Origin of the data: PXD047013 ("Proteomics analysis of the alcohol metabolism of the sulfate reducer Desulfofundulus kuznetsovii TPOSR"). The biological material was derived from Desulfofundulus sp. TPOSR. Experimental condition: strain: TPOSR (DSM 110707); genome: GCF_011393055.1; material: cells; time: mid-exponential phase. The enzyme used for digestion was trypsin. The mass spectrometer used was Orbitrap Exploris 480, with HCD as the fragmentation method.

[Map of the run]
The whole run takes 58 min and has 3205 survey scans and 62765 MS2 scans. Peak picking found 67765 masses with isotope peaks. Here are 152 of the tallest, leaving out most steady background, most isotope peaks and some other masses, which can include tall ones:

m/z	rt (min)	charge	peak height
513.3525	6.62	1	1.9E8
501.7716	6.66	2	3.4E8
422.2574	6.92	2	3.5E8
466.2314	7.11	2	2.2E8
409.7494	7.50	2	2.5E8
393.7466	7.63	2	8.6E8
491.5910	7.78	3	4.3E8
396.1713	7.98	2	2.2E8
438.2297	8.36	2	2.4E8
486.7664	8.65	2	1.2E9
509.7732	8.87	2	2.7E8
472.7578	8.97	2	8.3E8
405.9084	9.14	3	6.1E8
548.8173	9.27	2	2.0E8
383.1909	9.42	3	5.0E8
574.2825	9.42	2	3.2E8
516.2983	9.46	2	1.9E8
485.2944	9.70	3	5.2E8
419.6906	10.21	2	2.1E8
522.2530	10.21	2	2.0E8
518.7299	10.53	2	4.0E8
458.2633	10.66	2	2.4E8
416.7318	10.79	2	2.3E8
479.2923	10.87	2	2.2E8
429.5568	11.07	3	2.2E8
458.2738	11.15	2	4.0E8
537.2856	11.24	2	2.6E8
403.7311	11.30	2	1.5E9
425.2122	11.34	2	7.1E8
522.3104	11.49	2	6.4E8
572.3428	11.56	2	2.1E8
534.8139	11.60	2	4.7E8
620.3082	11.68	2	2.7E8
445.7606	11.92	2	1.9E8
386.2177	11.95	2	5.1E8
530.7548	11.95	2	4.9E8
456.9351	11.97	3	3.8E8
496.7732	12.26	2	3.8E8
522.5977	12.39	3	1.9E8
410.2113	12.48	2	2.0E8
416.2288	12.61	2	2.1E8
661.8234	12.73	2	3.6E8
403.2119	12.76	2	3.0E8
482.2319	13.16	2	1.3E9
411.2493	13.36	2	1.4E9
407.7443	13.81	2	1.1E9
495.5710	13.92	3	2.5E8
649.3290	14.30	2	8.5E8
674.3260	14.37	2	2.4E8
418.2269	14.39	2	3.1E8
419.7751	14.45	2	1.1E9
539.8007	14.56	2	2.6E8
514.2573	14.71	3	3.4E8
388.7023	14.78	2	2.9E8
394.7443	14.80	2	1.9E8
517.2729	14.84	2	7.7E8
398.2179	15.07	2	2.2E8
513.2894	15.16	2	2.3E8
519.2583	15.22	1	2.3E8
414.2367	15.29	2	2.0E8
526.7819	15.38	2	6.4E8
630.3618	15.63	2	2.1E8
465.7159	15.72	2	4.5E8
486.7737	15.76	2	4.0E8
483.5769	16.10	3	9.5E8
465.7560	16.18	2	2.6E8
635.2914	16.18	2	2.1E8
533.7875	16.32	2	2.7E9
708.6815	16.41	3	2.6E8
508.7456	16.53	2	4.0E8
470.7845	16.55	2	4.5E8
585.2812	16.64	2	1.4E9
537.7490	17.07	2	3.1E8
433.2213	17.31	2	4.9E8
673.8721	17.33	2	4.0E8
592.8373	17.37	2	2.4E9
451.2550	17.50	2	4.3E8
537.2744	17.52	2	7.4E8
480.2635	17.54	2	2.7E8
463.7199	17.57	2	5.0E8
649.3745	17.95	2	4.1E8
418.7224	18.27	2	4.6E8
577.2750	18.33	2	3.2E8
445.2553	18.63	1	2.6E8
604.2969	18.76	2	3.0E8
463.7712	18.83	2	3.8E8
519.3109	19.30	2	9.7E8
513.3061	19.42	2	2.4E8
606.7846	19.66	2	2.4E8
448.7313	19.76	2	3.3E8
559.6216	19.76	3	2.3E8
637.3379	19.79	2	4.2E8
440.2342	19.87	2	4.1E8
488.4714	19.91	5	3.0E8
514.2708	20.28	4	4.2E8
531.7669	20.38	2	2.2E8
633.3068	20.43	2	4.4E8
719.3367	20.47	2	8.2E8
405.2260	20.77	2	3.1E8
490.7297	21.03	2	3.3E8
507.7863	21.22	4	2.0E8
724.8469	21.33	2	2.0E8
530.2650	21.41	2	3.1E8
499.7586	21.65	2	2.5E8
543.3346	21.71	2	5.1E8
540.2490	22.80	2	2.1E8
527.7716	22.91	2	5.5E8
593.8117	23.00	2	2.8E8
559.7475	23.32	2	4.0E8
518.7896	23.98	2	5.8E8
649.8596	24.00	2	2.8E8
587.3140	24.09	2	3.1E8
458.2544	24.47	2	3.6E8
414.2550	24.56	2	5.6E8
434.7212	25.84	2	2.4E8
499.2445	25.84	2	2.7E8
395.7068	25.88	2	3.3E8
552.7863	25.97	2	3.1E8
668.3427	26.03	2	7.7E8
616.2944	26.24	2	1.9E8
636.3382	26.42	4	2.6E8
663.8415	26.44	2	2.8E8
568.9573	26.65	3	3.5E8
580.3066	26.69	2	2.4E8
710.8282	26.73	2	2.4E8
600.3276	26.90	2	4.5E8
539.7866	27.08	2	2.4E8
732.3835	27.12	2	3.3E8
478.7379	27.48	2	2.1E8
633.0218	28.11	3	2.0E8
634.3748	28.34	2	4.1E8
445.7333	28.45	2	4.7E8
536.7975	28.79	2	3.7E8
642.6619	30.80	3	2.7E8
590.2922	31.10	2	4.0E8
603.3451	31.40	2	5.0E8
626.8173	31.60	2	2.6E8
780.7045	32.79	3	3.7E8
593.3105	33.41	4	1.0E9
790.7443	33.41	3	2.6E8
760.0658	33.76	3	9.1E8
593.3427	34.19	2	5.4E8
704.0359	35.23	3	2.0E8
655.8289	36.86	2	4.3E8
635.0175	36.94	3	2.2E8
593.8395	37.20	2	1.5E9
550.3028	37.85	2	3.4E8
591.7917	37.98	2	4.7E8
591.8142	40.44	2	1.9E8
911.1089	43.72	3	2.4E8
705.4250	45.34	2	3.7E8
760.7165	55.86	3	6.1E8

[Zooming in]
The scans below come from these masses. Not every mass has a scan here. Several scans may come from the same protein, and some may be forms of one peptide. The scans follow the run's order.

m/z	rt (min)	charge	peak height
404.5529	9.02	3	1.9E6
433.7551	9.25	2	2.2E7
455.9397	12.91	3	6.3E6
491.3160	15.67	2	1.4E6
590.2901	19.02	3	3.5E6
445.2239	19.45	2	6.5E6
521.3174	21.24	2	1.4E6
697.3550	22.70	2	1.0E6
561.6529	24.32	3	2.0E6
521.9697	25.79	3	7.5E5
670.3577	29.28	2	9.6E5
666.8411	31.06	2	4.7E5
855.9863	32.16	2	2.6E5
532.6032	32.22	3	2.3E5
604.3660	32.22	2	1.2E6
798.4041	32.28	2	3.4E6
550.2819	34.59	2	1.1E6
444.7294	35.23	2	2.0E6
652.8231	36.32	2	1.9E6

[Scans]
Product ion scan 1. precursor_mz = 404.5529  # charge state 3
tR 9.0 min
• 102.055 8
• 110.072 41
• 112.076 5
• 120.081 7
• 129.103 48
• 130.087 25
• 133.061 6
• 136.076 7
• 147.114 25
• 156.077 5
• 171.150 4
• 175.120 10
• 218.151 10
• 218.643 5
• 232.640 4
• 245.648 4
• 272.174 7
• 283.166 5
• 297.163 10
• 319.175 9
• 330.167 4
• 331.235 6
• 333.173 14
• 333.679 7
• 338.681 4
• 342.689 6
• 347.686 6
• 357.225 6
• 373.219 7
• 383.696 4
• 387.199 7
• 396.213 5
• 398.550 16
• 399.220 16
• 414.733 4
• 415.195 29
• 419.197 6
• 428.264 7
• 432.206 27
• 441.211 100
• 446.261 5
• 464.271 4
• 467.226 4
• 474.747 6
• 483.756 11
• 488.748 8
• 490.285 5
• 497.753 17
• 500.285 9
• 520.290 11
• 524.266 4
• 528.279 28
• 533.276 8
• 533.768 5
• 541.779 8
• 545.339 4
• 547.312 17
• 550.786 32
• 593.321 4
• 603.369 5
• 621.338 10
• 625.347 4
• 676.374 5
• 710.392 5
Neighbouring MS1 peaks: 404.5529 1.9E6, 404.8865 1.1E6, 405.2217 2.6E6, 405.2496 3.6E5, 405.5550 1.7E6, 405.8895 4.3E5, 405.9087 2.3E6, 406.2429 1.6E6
Candidates, best first:
1. REEIHTDLAK | 0.99
Protein: Tryptophan synthase alpha chain (trpA, A0A1M6HGU6, Desulfofundulus thermosubterraneus)
Peaks accounted for: 102.055 imm(E); 110.072 imm(H); 129.103 y1-H2O; 130.087 y1-NH3; 147.114 y1; 218.151 y2; 330.167 TDL internal; 331.235 y3; 333.173 b5++; 333.679 y6-H2O++; 342.689 y6++; 383.696 b6++; 387.199 a3; 398.550 prec-H2O+++; 415.195 b3; 432.206 b7-H2O++; 441.211 b7++; 446.261 y4; 467.226 IHTD internal; 488.748 b8-H2O++; 497.753 b8++; 500.285 a4; 524.266 b9-H2O++; 528.279 b4; 533.276 b9++; 547.312 y5

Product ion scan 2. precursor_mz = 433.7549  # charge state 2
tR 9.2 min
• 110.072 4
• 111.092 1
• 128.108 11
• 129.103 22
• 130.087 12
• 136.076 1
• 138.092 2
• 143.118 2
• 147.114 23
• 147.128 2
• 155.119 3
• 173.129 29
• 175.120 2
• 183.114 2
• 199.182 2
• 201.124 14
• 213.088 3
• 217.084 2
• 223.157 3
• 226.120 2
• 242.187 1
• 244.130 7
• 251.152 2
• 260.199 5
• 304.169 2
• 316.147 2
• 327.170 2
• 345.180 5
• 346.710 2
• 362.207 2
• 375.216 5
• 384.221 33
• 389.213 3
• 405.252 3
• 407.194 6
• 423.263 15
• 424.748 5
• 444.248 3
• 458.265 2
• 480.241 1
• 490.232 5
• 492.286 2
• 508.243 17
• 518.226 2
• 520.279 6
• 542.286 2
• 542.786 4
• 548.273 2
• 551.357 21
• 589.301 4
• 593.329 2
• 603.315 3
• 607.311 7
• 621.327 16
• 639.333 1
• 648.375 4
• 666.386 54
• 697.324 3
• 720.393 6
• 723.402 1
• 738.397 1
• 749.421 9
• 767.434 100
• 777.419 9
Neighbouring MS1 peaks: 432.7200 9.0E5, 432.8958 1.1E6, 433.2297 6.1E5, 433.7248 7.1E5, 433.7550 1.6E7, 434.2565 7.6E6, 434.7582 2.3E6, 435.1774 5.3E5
Candidates, best first:
1. VTDKYLK | 0.99
Protein: sulfate adenylyltransferase (SAMN02745219_03055, A0A1M6L4S9, Desulfofundulus thermosubterraneus)
Peaks accounted for: 129.103 y1-H2O; 130.087 y1-NH3; 136.076 imm(Y); 147.114 y1; 173.129 a2; 183.114 b2-H2O; 201.124 b2; 217.084 TD internal; 242.187 y2-H2O; 244.130 DK internal; 260.199 y2; 327.170 TDK-H2O internal; 345.180 TDK internal; 375.216 y6-H2O++; 384.221 y6++; 405.252 y3-H2O; 407.194 DKY internal; 423.263 y3; 424.748 prec-H2O++; 444.248 b4; 508.243 TDKY internal; 520.279 DKYL internal; 551.357 y4; 589.301 b5-H2O; 607.311 b5; 648.375 y5-H2O; 666.386 y5; 720.393 b6; 749.421 y6-H2O; 767.434 y6

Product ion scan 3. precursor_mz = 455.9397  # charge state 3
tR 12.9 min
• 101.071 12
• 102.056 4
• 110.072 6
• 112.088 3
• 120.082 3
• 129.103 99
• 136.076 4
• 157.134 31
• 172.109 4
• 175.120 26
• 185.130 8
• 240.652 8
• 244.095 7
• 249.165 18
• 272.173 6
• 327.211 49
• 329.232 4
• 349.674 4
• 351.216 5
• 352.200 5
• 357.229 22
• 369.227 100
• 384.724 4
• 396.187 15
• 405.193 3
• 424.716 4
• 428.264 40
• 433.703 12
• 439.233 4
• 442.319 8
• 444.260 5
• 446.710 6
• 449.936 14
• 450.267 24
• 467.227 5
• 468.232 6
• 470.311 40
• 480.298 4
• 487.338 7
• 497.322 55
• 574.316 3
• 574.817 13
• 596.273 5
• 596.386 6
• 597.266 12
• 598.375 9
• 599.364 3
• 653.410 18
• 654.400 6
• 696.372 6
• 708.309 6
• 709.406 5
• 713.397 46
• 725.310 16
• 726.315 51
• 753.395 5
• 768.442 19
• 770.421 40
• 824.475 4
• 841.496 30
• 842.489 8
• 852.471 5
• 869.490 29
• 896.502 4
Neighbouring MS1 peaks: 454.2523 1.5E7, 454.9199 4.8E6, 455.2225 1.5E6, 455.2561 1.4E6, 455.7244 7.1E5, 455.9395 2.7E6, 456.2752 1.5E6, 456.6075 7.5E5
Candidates, best first:
1. RSIIQDGVKPPR | 0.99
Protein: sulfate adenylyltransferase (SAMN02745219_03055, A0A1M6L4S9, Desulfofundulus thermosubterraneus)
Peaks accounted for: 101.071 imm(Q); 112.088 imm(R-NH3); 175.120 y1; 240.652 y4-NH3++; 244.095 QD internal; 249.165 y4++; 272.173 y2; 327.211 y6++; 329.232 a3; 351.216 y3-H2O; 352.200 y3-NH3; 357.229 b3; 369.227 y3; 384.724 y7++; 442.319 a4; 449.936 prec-H2O+++; 450.267 prec-NH3+++; 470.311 b4; 480.298 y4-NH3; 497.322 y4; 596.386 y5; 598.375 b5; 653.410 y6; 696.372 b6-NH3; 713.397 b6; 753.395 b7-NH3; 768.442 y7; 770.421 b7; 841.496 a8; 869.490 b8; 896.502 y8

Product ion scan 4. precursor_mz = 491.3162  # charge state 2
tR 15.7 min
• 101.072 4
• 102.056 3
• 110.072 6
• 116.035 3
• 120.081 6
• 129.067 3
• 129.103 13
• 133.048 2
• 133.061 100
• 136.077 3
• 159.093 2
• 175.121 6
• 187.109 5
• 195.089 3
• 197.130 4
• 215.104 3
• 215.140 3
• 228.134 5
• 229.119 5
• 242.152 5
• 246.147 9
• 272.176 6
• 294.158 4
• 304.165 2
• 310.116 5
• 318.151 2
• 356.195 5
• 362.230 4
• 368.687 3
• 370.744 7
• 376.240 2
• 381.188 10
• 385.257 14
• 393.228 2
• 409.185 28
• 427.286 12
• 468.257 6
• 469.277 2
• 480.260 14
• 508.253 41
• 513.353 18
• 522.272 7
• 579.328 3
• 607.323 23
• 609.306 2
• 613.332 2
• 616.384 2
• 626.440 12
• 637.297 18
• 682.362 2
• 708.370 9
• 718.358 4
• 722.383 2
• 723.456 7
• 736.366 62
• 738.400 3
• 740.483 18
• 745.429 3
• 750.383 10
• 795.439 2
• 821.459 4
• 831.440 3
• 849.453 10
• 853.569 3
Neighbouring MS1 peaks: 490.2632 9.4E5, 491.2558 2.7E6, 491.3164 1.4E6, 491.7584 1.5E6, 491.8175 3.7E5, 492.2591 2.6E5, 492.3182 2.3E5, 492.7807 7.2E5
Candidates, best first:
1. GALNIKPIR | 0.99
Protein: sulfate adenylyltransferase (SAMN02745219_03055, A0A1M6L4S9, Desulfofundulus thermosubterraneus)
Peaks accounted for: 101.072 a2; 129.067 b2; 175.121 y1; 242.152 b3; 356.195 b4; 362.230 y6-NH3++; 370.744 y6++; 385.257 y3; 427.286 y7++; 469.277 b5; 513.353 y4; 626.440 y5; 723.456 y6-NH3; 740.483 y6; 853.569 y7

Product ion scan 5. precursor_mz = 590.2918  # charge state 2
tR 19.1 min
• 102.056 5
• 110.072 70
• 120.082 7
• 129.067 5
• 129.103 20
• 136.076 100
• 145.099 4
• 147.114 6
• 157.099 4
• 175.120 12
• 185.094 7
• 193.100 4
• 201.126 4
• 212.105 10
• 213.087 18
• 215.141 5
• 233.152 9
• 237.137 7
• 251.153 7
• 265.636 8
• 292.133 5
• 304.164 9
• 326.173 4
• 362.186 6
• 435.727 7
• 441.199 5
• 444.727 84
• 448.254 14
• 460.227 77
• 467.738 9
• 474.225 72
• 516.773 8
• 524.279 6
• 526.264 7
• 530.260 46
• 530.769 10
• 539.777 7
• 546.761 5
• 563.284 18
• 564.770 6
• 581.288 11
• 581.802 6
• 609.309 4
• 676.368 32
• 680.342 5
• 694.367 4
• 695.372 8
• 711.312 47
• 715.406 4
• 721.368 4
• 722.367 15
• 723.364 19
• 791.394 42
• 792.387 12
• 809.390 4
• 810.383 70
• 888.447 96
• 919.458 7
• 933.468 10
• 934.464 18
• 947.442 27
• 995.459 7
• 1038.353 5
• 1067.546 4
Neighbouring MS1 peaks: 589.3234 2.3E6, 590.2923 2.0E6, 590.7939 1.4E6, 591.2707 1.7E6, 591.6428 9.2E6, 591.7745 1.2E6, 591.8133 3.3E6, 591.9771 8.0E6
Candidates, best first:
1. AGYPDLDTTAR | 0.99
Protein: Tryptophan synthase alpha chain (trpA, A0A1M6HGU6, Desulfofundulus thermosubterraneus)
Peaks accounted for: 129.067 b2; 136.076 imm(Y); 175.120 y1; 292.133 b3; 326.173 PDL internal; 435.727 y8-H2O++; 441.199 PDLD internal; 444.727 y8++; 448.254 y4; 526.264 y9++; 563.284 y5; 581.288 prec-H2O++; 676.368 y6; 791.394 y7; 888.447 y8

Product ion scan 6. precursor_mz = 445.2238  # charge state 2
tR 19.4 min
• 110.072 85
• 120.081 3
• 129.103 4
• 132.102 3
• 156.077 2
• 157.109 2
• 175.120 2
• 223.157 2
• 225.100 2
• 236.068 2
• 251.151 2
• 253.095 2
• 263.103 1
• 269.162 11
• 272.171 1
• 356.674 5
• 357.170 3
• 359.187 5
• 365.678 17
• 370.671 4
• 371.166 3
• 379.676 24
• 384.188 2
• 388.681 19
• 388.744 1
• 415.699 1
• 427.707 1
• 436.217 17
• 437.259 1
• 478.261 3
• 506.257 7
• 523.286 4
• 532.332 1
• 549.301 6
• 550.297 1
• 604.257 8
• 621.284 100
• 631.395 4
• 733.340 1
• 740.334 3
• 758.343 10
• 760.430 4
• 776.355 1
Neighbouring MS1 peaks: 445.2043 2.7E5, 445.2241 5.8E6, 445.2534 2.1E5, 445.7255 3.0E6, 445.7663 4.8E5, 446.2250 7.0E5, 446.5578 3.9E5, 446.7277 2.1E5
Candidates, best first:
1. RAMFDHL | 0.95
Protein: Transcriptional regulator, GntR family (SAMN02745219_01077, A0A1M6E072, Desulfofundulus thermosubterraneus)
Peaks accounted for: 110.072 imm(H); 120.081 imm(F); 132.102 y1; 225.100 DH-CO internal; 251.151 y2-H2O; 253.095 DH internal; 263.103 FD internal; 269.162 y2; 359.187 b3; 370.671 b6-H2O++; 371.166 b6-NH3++; 379.676 b6++; 384.188 y3; 436.217 prec-H2O++; 478.261 a4; 506.257 b4; 604.257 b5-NH3; 621.284 b5; 733.340 y6; 740.334 b6-H2O; 758.343 b6

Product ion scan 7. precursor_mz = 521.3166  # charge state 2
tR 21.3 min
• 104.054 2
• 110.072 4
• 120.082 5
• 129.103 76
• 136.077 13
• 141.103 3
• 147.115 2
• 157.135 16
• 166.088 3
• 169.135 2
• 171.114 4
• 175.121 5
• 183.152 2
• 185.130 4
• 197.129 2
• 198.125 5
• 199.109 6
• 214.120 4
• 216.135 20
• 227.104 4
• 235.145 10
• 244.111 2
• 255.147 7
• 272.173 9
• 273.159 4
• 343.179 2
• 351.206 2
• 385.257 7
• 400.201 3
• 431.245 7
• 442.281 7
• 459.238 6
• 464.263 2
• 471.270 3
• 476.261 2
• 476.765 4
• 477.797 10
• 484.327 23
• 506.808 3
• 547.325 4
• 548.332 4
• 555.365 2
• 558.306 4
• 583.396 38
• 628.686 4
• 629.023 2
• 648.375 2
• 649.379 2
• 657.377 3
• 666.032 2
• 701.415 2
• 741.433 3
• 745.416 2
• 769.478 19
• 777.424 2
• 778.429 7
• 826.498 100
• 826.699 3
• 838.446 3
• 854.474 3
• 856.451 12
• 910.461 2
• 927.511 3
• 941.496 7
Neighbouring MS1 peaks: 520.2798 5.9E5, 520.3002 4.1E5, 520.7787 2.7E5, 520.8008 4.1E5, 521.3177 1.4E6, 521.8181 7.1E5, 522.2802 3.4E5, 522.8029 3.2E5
Candidates, best first:
1. SKGWVVIPR | 0.99
Protein: Looped-hinge helix DNA binding domain-containing protein, AbrB family (SAMN02745219_03462, A0A1M6MK53, Desulfofundulus thermosubterraneus)
Peaks accounted for: 175.121 y1; 198.125 b2-H2O; 199.109 b2-NH3; 216.135 b2; 244.111 GW internal; 255.147 b3-H2O; 272.173 y2; 273.159 b3; 343.179 GWV internal; 385.257 y3; 431.245 a4; 459.238 b4; 477.797 y8++; 484.327 y4; 558.306 b5; 583.396 y5; 657.377 b6; 769.478 y6; 826.498 y7

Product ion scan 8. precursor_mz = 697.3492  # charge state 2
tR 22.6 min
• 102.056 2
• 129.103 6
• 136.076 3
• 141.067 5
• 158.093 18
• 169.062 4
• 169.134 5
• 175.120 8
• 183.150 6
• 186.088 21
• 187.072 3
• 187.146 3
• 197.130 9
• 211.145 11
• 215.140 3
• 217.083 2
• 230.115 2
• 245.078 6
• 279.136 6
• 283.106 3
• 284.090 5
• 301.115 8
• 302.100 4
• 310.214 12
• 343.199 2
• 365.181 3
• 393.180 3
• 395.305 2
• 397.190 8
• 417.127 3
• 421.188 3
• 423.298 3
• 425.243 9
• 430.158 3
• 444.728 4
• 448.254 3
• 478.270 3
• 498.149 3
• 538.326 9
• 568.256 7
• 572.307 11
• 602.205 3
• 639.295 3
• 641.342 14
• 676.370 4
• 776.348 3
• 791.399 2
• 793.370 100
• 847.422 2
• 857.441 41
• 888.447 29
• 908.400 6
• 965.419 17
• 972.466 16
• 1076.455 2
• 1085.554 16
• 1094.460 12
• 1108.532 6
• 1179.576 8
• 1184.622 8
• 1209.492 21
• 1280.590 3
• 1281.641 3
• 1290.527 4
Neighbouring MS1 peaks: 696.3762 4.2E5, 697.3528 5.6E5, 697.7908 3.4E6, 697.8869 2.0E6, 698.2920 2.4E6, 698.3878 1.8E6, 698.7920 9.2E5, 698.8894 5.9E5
Relative to scan 5, this peptide measures about 214.11 Da heavier. Recurring here: that scan's y1, y4, y6, y7, y8 and y8++.
Candidates, best first:
1. ITAGYPDLDTTAR | 0.90
Protein: Tryptophan synthase alpha chain (trpA, A0A1M6HGU6, Desulfofundulus thermosubterraneus)
Peaks accounted for: 136.076 imm(Y); 158.093 y1-NH3; 175.120 y1; 187.146 a2; 197.130 b2-H2O; 215.140 b2; 343.199 b4; 444.728 y8++; 448.254 y4; 676.370 y6; 791.399 y7; 888.447 y8; 1108.532 y10; 1179.576 y11

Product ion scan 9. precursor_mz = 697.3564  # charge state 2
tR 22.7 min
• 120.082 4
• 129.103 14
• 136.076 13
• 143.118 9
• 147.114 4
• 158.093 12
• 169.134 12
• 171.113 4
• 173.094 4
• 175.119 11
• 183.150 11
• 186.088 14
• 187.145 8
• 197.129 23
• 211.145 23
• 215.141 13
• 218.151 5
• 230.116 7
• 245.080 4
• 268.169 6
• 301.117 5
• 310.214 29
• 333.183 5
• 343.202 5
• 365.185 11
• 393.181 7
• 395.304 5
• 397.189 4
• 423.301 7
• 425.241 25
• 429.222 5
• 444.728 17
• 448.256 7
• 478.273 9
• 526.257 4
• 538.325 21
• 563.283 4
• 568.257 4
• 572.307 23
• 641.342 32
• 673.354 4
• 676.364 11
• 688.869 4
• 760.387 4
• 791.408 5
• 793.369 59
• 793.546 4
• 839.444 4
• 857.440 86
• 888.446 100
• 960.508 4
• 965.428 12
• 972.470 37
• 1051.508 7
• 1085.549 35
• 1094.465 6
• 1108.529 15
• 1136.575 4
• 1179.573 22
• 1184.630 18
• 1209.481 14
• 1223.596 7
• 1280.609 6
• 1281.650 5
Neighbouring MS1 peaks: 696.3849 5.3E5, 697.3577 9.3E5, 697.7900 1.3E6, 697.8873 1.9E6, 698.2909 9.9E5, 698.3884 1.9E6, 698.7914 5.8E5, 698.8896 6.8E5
The same precursor as scan 8 and at about the same time. Shared peaks include scan 8's b4, y1, y4, y6, y8, y8++, y10 and y11.
Candidates, best first:
1. ITAGYPDLDTTAR | 0.99
Protein: Tryptophan synthase alpha chain (trpA, A0A1M6HGU6, Desulfofundulus thermosubterraneus)
Peaks accounted for: 136.076 imm(Y); 158.093 y1-NH3; 175.119 y1; 187.145 a2; 197.129 b2-H2O; 215.141 b2; 230.116 TAG internal; 268.169 b3-H2O; 343.202 b4; 393.181 TAGY internal; 444.728 y8++; 448.256 y4; 526.257 y9++; 563.283 y5; 676.364 y6; 888.446 y8; 1051.508 y9; 1108.529 y10; 1179.573 y11; 1280.609 y12

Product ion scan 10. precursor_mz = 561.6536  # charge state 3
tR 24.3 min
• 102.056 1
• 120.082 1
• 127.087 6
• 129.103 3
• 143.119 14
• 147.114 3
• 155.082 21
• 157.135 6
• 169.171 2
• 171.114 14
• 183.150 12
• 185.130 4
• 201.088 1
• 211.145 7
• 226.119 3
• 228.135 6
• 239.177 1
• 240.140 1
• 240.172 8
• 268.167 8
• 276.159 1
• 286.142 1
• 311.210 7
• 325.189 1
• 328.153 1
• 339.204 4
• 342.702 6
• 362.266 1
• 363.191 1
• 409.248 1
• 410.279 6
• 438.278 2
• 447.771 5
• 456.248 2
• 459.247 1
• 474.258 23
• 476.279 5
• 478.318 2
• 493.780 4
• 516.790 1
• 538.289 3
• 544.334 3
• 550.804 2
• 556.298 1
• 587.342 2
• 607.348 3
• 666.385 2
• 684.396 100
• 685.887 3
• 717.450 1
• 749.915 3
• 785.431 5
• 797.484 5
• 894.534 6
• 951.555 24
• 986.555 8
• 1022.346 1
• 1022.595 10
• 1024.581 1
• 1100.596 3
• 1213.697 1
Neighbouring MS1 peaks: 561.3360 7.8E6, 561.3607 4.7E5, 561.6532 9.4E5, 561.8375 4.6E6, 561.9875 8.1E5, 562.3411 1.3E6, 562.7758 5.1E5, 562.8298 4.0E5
Candidates, best first:
1. IAEGVLNPGDKLISEK | 0.90
Protein: Transcriptional regulator, GntR family (SAMN02745219_01077, A0A1M6E072, Desulfofundulus thermosubterraneus)
Peaks accounted for: 102.056 imm(E); 129.103 y1-H2O; 147.114 y1; 157.135 a2; 185.130 b2; 276.159 y2; 363.191 y3; 459.247 y4-NH3; 476.279 y4; 493.780 y9++; 550.804 y10++; 607.348 y11++; 717.450 y6; 749.915 y14++; 785.431 y15++; 986.555 y9; 1100.596 y10; 1213.697 y11

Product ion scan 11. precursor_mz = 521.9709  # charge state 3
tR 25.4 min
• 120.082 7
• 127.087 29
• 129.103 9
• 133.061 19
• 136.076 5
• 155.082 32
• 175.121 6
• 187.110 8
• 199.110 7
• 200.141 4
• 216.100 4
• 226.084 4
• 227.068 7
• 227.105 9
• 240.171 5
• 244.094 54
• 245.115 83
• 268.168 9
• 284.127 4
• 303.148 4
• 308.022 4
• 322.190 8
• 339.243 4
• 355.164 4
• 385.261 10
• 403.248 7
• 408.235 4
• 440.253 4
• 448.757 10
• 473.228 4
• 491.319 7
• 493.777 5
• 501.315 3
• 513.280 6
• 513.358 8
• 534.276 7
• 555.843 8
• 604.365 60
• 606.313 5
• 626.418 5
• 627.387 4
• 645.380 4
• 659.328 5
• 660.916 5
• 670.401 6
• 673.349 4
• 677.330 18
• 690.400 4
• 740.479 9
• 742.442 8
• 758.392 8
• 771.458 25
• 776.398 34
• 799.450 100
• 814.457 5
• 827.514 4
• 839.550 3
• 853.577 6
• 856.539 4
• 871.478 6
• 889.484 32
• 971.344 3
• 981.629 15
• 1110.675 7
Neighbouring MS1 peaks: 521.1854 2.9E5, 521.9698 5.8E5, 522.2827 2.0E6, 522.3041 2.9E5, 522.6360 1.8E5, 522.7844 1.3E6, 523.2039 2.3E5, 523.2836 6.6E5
Relative to scan 4, the neutral mass is about 582.27 Da heavier. Shared peaks include scan 4's y1, y3, y4, y6 and y7.
Candidates, best first:
1. DQIPEGALNIKPIR | 0.99
Protein: sulfate adenylyltransferase (SAMN02745219_03055, A0A1M6L4S9, Desulfofundulus thermosubterraneus)
Peaks accounted for: 175.121 y1; 216.100 a2; 226.084 b2-H2O; 227.068 b2-NH3; 244.094 b2; 284.127 PEG internal; 339.243 IKP internal; 355.164 PEGA internal; 385.261 y3; 403.248 y11+++; 491.319 y9++; 513.358 y4; 555.843 y10++; 604.365 y11++; 660.916 y12++; 740.479 y6; 853.577 y7; 981.629 y9; 1110.675 y10

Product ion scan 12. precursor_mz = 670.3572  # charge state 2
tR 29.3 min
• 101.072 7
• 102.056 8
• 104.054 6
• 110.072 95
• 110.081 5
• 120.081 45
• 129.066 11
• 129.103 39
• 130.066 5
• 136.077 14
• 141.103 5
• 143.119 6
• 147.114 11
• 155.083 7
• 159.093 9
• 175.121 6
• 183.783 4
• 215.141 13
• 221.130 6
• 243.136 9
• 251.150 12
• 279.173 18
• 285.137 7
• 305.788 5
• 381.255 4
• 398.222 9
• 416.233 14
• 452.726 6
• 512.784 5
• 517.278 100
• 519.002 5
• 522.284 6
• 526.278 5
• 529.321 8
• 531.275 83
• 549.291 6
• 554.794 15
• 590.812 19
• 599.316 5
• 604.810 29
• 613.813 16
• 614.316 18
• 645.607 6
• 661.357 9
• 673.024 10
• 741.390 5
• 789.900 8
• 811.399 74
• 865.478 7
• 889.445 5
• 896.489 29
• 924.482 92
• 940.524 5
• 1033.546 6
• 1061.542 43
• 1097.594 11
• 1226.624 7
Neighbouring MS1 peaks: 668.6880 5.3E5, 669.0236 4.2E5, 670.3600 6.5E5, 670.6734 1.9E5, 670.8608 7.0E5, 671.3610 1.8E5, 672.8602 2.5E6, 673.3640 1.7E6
Candidates, best first:
1. LEEARPDLHFL | 0.99
Protein: Calcineurin-like phosphoesterase domain-containing protein (SAMN02745219_03480, A0A1M6MMS4, Desulfofundulus thermosubterraneus)
Peaks accounted for: 102.056 imm(E); 110.072 imm(H); 120.081 imm(F); 215.141 a2; 243.136 b2; 251.150 LH internal; 279.173 y2; 285.137 HF internal; 398.222 y3-H2O; 416.233 y3; 529.321 y4; 531.275 b9++; 549.291 y9++; 599.316 b5; 604.810 b10++; 613.813 y10++; 614.316 y10++ iso1; 661.357 prec-H2O++; 741.390 y6; 811.399 b7; 896.489 a8; 924.482 b8; 1033.546 a9; 1061.542 b9; 1097.594 y9; 1226.624 y10

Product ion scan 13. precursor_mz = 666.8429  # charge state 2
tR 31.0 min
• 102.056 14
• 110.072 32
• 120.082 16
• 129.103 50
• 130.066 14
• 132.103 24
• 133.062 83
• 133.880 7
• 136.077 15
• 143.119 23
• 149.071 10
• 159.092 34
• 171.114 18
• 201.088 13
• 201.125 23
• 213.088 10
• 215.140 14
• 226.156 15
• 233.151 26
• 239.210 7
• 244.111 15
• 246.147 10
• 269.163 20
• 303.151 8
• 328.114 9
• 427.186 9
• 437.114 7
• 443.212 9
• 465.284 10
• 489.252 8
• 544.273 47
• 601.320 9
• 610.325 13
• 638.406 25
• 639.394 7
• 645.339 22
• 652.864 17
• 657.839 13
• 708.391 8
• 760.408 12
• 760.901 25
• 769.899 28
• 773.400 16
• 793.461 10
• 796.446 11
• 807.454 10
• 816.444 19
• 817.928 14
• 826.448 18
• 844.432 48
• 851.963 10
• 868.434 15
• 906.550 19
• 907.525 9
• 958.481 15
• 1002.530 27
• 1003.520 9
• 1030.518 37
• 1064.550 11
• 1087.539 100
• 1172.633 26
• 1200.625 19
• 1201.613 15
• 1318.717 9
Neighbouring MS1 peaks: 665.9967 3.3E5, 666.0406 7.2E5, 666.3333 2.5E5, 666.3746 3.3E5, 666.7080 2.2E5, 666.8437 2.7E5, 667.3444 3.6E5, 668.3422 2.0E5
Candidates, best first:
1. YRLPDQAWGIN | 0.99
Protein: Calcineurin-like phosphoesterase domain-containing protein (SAMN02745219_03480, A0A1M6MMS4, Desulfofundulus thermosubterraneus)
Peaks accounted for: 133.062 y1; 136.077 imm(Y); 159.092 imm(W); 246.147 y2; 303.151 b2-NH3; 489.252 y4; 544.273 b9++; 645.339 b5; 657.839 prec-H2O++; 773.400 b6; 816.444 a7; 844.432 b7; 1030.518 b8; 1087.539 b9; 1172.633 a10; 1200.625 b10

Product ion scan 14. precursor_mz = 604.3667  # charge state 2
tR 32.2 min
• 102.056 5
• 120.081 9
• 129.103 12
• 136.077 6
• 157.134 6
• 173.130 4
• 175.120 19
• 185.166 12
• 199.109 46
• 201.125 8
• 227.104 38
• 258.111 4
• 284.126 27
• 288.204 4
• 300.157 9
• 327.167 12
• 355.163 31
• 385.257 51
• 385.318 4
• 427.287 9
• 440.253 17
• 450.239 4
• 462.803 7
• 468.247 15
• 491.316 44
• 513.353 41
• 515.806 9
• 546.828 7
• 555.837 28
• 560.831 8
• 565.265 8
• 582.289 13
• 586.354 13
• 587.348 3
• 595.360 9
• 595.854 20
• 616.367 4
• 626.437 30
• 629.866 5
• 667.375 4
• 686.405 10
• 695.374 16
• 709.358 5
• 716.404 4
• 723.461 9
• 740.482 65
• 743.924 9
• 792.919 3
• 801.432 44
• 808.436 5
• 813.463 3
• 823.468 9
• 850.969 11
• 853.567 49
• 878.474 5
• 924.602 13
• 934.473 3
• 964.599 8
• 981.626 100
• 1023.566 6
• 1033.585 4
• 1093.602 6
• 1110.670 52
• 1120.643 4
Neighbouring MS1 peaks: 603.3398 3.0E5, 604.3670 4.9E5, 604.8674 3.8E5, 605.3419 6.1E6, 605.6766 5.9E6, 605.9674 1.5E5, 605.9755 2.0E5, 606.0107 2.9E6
Relative to scan 4, the neutral mass is about 226.10 Da heavier. Recurring here: that scan's y1, y3, y4, y5, y6, y7 and y7++. Moved by the same mass: that scan's b2 to 355.163 (b4 here), b3 to 468.247 (b5 here), b4 to 582.289 (b6 here), b5 to 695.374 (b7 here).
Candidates, best first:
1. PEGALNIKPIR | 0.99
Protein: sulfate adenylyltransferase (SAMN02745219_03055, A0A1M6L4S9, Desulfofundulus thermosubterraneus)
Peaks accounted for: 102.056 imm(E); 175.120 y1; 199.109 a2; 227.104 b2; 258.111 EGA internal; 284.126 b3; 288.204 y2; 327.167 a4; 355.163 b4; 385.257 y3; 427.287 y7++; 440.253 a5; 450.239 b5-H2O; 462.803 y8++; 468.247 b5; 491.316 y9++; 513.353 y4; 546.828 y10-H2O++; 555.837 y10++; 565.265 b6-NH3; 582.289 b6; 595.360 prec-H2O++; 595.854 prec-NH3++; 626.437 y5; 695.374 b7; 723.461 y6-NH3; 740.482 y6; 823.468 b8; 853.567 y7; 924.602 y8; 964.599 y9-NH3; 981.626 y9; 1110.670 y10

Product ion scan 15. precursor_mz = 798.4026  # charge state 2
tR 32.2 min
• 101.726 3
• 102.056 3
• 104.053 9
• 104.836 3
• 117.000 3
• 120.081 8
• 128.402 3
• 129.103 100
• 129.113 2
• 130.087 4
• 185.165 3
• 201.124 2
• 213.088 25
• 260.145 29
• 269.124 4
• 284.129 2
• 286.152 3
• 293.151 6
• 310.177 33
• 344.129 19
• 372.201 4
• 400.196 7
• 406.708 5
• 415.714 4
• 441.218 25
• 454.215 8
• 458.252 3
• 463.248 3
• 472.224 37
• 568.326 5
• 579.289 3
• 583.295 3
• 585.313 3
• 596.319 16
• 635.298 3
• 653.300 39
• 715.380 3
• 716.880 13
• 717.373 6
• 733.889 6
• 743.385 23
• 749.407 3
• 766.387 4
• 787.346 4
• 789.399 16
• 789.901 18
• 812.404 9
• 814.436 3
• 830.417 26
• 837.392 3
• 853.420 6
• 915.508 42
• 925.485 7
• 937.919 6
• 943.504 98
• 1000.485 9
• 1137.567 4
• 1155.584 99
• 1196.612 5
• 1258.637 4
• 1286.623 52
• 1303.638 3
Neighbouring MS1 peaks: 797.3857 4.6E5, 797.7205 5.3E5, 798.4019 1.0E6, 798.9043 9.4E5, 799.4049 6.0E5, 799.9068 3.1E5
Candidates, best first:
1. ERNPVFSLPDMKY | 0.99
Protein: sulfate adenylyltransferase (SAMN02745219_03055, A0A1M6L4S9, Desulfofundulus thermosubterraneus)
Peaks accounted for: 102.056 a1; 104.053 imm(M); 120.081 imm(F); 129.113 imm(R); 201.124 SL internal; 213.088 PD internal; 260.145 MK internal; 269.124 b2-NH3; 286.152 b2; 293.151 y2-NH3; 310.177 y2; 344.129 PDM internal; 372.201 b6++; 400.196 b3; 406.708 b7-H2O++; 415.714 b7++; 441.218 y3; 463.248 b8-H2O++; 472.224 PDMK internal; 568.326 a5; 579.289 b5-NH3; 596.319 b5; 653.300 y5; 733.889 y12++; 743.385 b6; 766.387 y6; 789.399 prec-H2O++; 789.901 prec-H2O++ iso1; 812.404 b7-H2O; 830.417 b7; 853.420 y7; 915.508 a8; 925.485 b8-H2O; 943.504 b8; 1000.485 y8; 1137.567 b10-H2O; 1155.584 b10; 1196.612 y10; 1258.637 a11; 1286.623 b11

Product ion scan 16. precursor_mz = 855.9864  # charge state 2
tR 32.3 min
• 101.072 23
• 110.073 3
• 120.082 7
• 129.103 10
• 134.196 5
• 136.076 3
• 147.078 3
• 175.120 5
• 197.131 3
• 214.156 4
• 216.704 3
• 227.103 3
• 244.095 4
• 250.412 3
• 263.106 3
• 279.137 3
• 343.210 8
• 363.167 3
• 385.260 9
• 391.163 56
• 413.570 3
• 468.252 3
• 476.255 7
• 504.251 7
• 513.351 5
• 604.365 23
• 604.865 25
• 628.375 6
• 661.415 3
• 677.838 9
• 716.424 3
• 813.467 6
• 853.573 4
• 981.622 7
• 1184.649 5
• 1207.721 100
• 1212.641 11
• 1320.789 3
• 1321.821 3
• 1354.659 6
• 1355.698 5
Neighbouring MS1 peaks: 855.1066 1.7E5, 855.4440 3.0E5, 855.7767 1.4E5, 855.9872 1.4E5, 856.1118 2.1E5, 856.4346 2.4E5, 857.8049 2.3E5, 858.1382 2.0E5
Against scan 11, this peptide measures about 147.07 Da heavier. Recurring here: that scan's y1, y3, y4, y7, y9 and y11++. Shifted by that mass: scan 11's b2 to 391.163 (b3 here).
Candidates, best first:
1. FDQIPEGALNIKPIR | 0.99
Protein: sulfate adenylyltransferase (SAMN02745219_03055, A0A1M6L4S9, Desulfofundulus thermosubterraneus)
Peaks accounted for: 101.072 imm(Q); 120.082 imm(F); 175.120 y1; 227.103 PE internal; 244.095 DQ internal; 263.106 b2; 363.167 a3; 385.260 y3; 391.163 b3; 476.255 a4; 504.251 b4; 513.351 y4; 604.365 y11++; 604.865 y11++ iso1; 716.424 y13-NH3++; 853.573 y7; 981.622 y9; 1207.721 y11; 1320.789 y12

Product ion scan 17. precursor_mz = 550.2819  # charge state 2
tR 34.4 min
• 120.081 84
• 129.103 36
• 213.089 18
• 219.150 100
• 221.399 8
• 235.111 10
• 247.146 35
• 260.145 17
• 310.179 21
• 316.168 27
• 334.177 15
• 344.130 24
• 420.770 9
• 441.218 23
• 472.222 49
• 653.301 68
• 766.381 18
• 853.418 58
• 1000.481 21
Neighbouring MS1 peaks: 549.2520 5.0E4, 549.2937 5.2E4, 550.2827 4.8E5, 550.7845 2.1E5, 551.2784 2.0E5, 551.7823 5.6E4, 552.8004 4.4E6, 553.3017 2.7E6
Relative to scan 15, this peptide measures about 496.24 Da lighter. The peaks in common include that scan's y2, y3, y5, y6, y7 and y8. Shifted by that mass: scan 15's b6 to 247.146 (b2 here), b7 to 334.177 (b3 here).
Candidates, best first:
1. VFSLPDMKY | 0.99
Protein: sulfate adenylyltransferase (SAMN02745219_03055, A0A1M6L4S9, Desulfofundulus thermosubterraneus)
Peaks accounted for: 120.081 imm(F); 213.089 PD internal; 219.150 a2; 235.111 FS internal; 247.146 b2; 260.145 MK internal; 310.179 y2; 316.168 b3-H2O; 334.177 b3; 344.130 PDM internal; 441.218 y3; 472.222 PDMK internal; 653.301 y5; 766.381 y6; 853.418 y7; 1000.481 y8

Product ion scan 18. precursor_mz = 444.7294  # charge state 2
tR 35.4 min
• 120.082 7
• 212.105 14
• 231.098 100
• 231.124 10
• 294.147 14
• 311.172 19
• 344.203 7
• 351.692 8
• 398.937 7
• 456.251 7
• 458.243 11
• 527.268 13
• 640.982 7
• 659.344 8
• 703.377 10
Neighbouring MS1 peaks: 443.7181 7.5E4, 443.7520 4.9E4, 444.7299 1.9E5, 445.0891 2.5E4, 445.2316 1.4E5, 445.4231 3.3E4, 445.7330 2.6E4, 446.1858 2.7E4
Candidates, best first:
1. NPVFSLPD | 0.95
Protein: sulfate adenylyltransferase (SAMN02745219_03055, A0A1M6L4S9, Desulfofundulus thermosubterraneus)
Peaks accounted for: 120.082 imm(F); 212.105 b2; 231.098 y2; 294.147 b3-NH3; 311.172 b3; 458.243 b4; 527.268 b5-H2O; 659.344 y6-H2O

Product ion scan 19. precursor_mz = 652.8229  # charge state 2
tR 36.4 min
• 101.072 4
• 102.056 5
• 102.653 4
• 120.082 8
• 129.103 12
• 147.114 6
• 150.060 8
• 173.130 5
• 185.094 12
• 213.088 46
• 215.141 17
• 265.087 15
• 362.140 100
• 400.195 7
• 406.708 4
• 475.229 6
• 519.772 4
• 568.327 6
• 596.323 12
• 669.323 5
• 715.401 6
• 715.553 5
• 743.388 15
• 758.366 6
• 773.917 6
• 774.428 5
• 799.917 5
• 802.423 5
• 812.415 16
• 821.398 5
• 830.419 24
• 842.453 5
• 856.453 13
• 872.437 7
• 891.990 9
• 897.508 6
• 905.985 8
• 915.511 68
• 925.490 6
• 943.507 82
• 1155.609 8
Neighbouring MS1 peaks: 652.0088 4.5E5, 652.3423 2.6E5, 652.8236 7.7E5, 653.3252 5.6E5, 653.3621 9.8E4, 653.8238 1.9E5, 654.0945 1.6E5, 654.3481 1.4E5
Relative to scan 15, this peptide measures about 291.16 Da lighter. Recurring here: scan 15's b3, b5, b6, b7 and b8. Shifted by that mass: that scan's y3 to 150.060 (y1 here), y5 to 362.140 (y3 here), y6 to 475.229 (y4 here).
Candidates, best first:
1. ERNPVFSLPDM | 0.99
Protein: sulfate adenylyltransferase (SAMN02745219_03055, A0A1M6L4S9, Desulfofundulus thermosubterraneus)
Peaks accounted for: 102.056 a1; 120.082 imm(F); 150.060 y1; 185.094 PD-CO internal; 213.088 PD internal; 265.087 y2; 362.140 y3; 400.195 b3; 406.708 b7-H2O++; 475.229 y4; 568.327 a5; 596.323 b5; 743.388 b6; 802.423 a7; 812.415 b7-H2O; 830.419 b7; 915.511 a8; 925.490 b8-H2O; 943.507 b8

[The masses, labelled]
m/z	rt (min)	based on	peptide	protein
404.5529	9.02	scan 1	REEIHTDLAK	trpA
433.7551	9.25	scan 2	VTDKYLK	sulfate adenylyltransferase (A0A1M6L4S9)
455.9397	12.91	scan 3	RSIIQDGVKPPR	sulfate adenylyltransferase (A0A1M6L4S9)
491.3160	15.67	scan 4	GALNIKPIR	sulfate adenylyltransferase (A0A1M6L4S9)
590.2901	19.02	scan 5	AGYPDLDTTAR	trpA
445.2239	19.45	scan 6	RAMFDHL	Transcriptional regulator, GntR family (A0A1M6E072)
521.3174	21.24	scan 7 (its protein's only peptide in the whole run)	SKGWVVIPR	Looped-hinge helix DNA binding domain-containing protein, AbrB family (A0A1M6MK53) (rests on one peptide)
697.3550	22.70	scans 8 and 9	ITAGYPDLDTTAR	trpA
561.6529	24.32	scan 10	IAEGVLNPGDKLISEK	Transcriptional regulator, GntR family (A0A1M6E072)
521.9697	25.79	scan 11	DQIPEGALNIKPIR	sulfate adenylyltransferase (A0A1M6L4S9)
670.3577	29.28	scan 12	LEEARPDLHFL	Calcineurin-like phosphoesterase domain-containing protein (A0A1M6MMS4)
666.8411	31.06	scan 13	YRLPDQAWGIN	Calcineurin-like phosphoesterase domain-containing protein (A0A1M6MMS4)
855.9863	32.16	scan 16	FDQIPEGALNIKPIR	sulfate adenylyltransferase (A0A1M6L4S9)
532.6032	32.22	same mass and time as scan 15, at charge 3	ERNPVFSLPDMKY	sulfate adenylyltransferase (A0A1M6L4S9)
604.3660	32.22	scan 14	PEGALNIKPIR	sulfate adenylyltransferase (A0A1M6L4S9)
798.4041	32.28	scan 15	ERNPVFSLPDMKY	sulfate adenylyltransferase (A0A1M6L4S9)
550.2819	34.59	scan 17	VFSLPDMKY	sulfate adenylyltransferase (A0A1M6L4S9)
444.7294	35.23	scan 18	NPVFSLPD	sulfate adenylyltransferase (A0A1M6L4S9)
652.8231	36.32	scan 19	ERNPVFSLPDM	sulfate adenylyltransferase (A0A1M6L4S9)

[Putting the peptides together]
- Scans 1, 5, 8 and 9: 3 peptides of Tryptophan synthase alpha chain (trpA, A0A1M6HGU6, Desulfofundulus thermosubterraneus). These scans cover residues 25-37 and 188-197 of its 269 residues.
- Scans 2, 3, 4, 11, 14, 15, 16, 17, 18 and 19: 10 peptides of sulfate adenylyltransferase (SAMN02745219_03055, A0A1M6L4S9, Desulfofundulus thermosubterraneus). These scans cover residues 317-331, 365-376 and 401-420 of its 420 residues.
- Scans 6 and 10: 2 peptides of Transcriptional regulator, GntR family (SAMN02745219_01077, A0A1M6E072, Desulfofundulus thermosubterraneus). These scans cover residues 25-40 and 219-225 of its 234 residues.
- Scans 12 and 13: 2 peptides of Calcineurin-like phosphoesterase domain-containing protein (SAMN02745219_03480, A0A1M6MMS4, Desulfofundulus thermosubterraneus). These scans cover residues 41-51 and 183-193 of its 215 residues.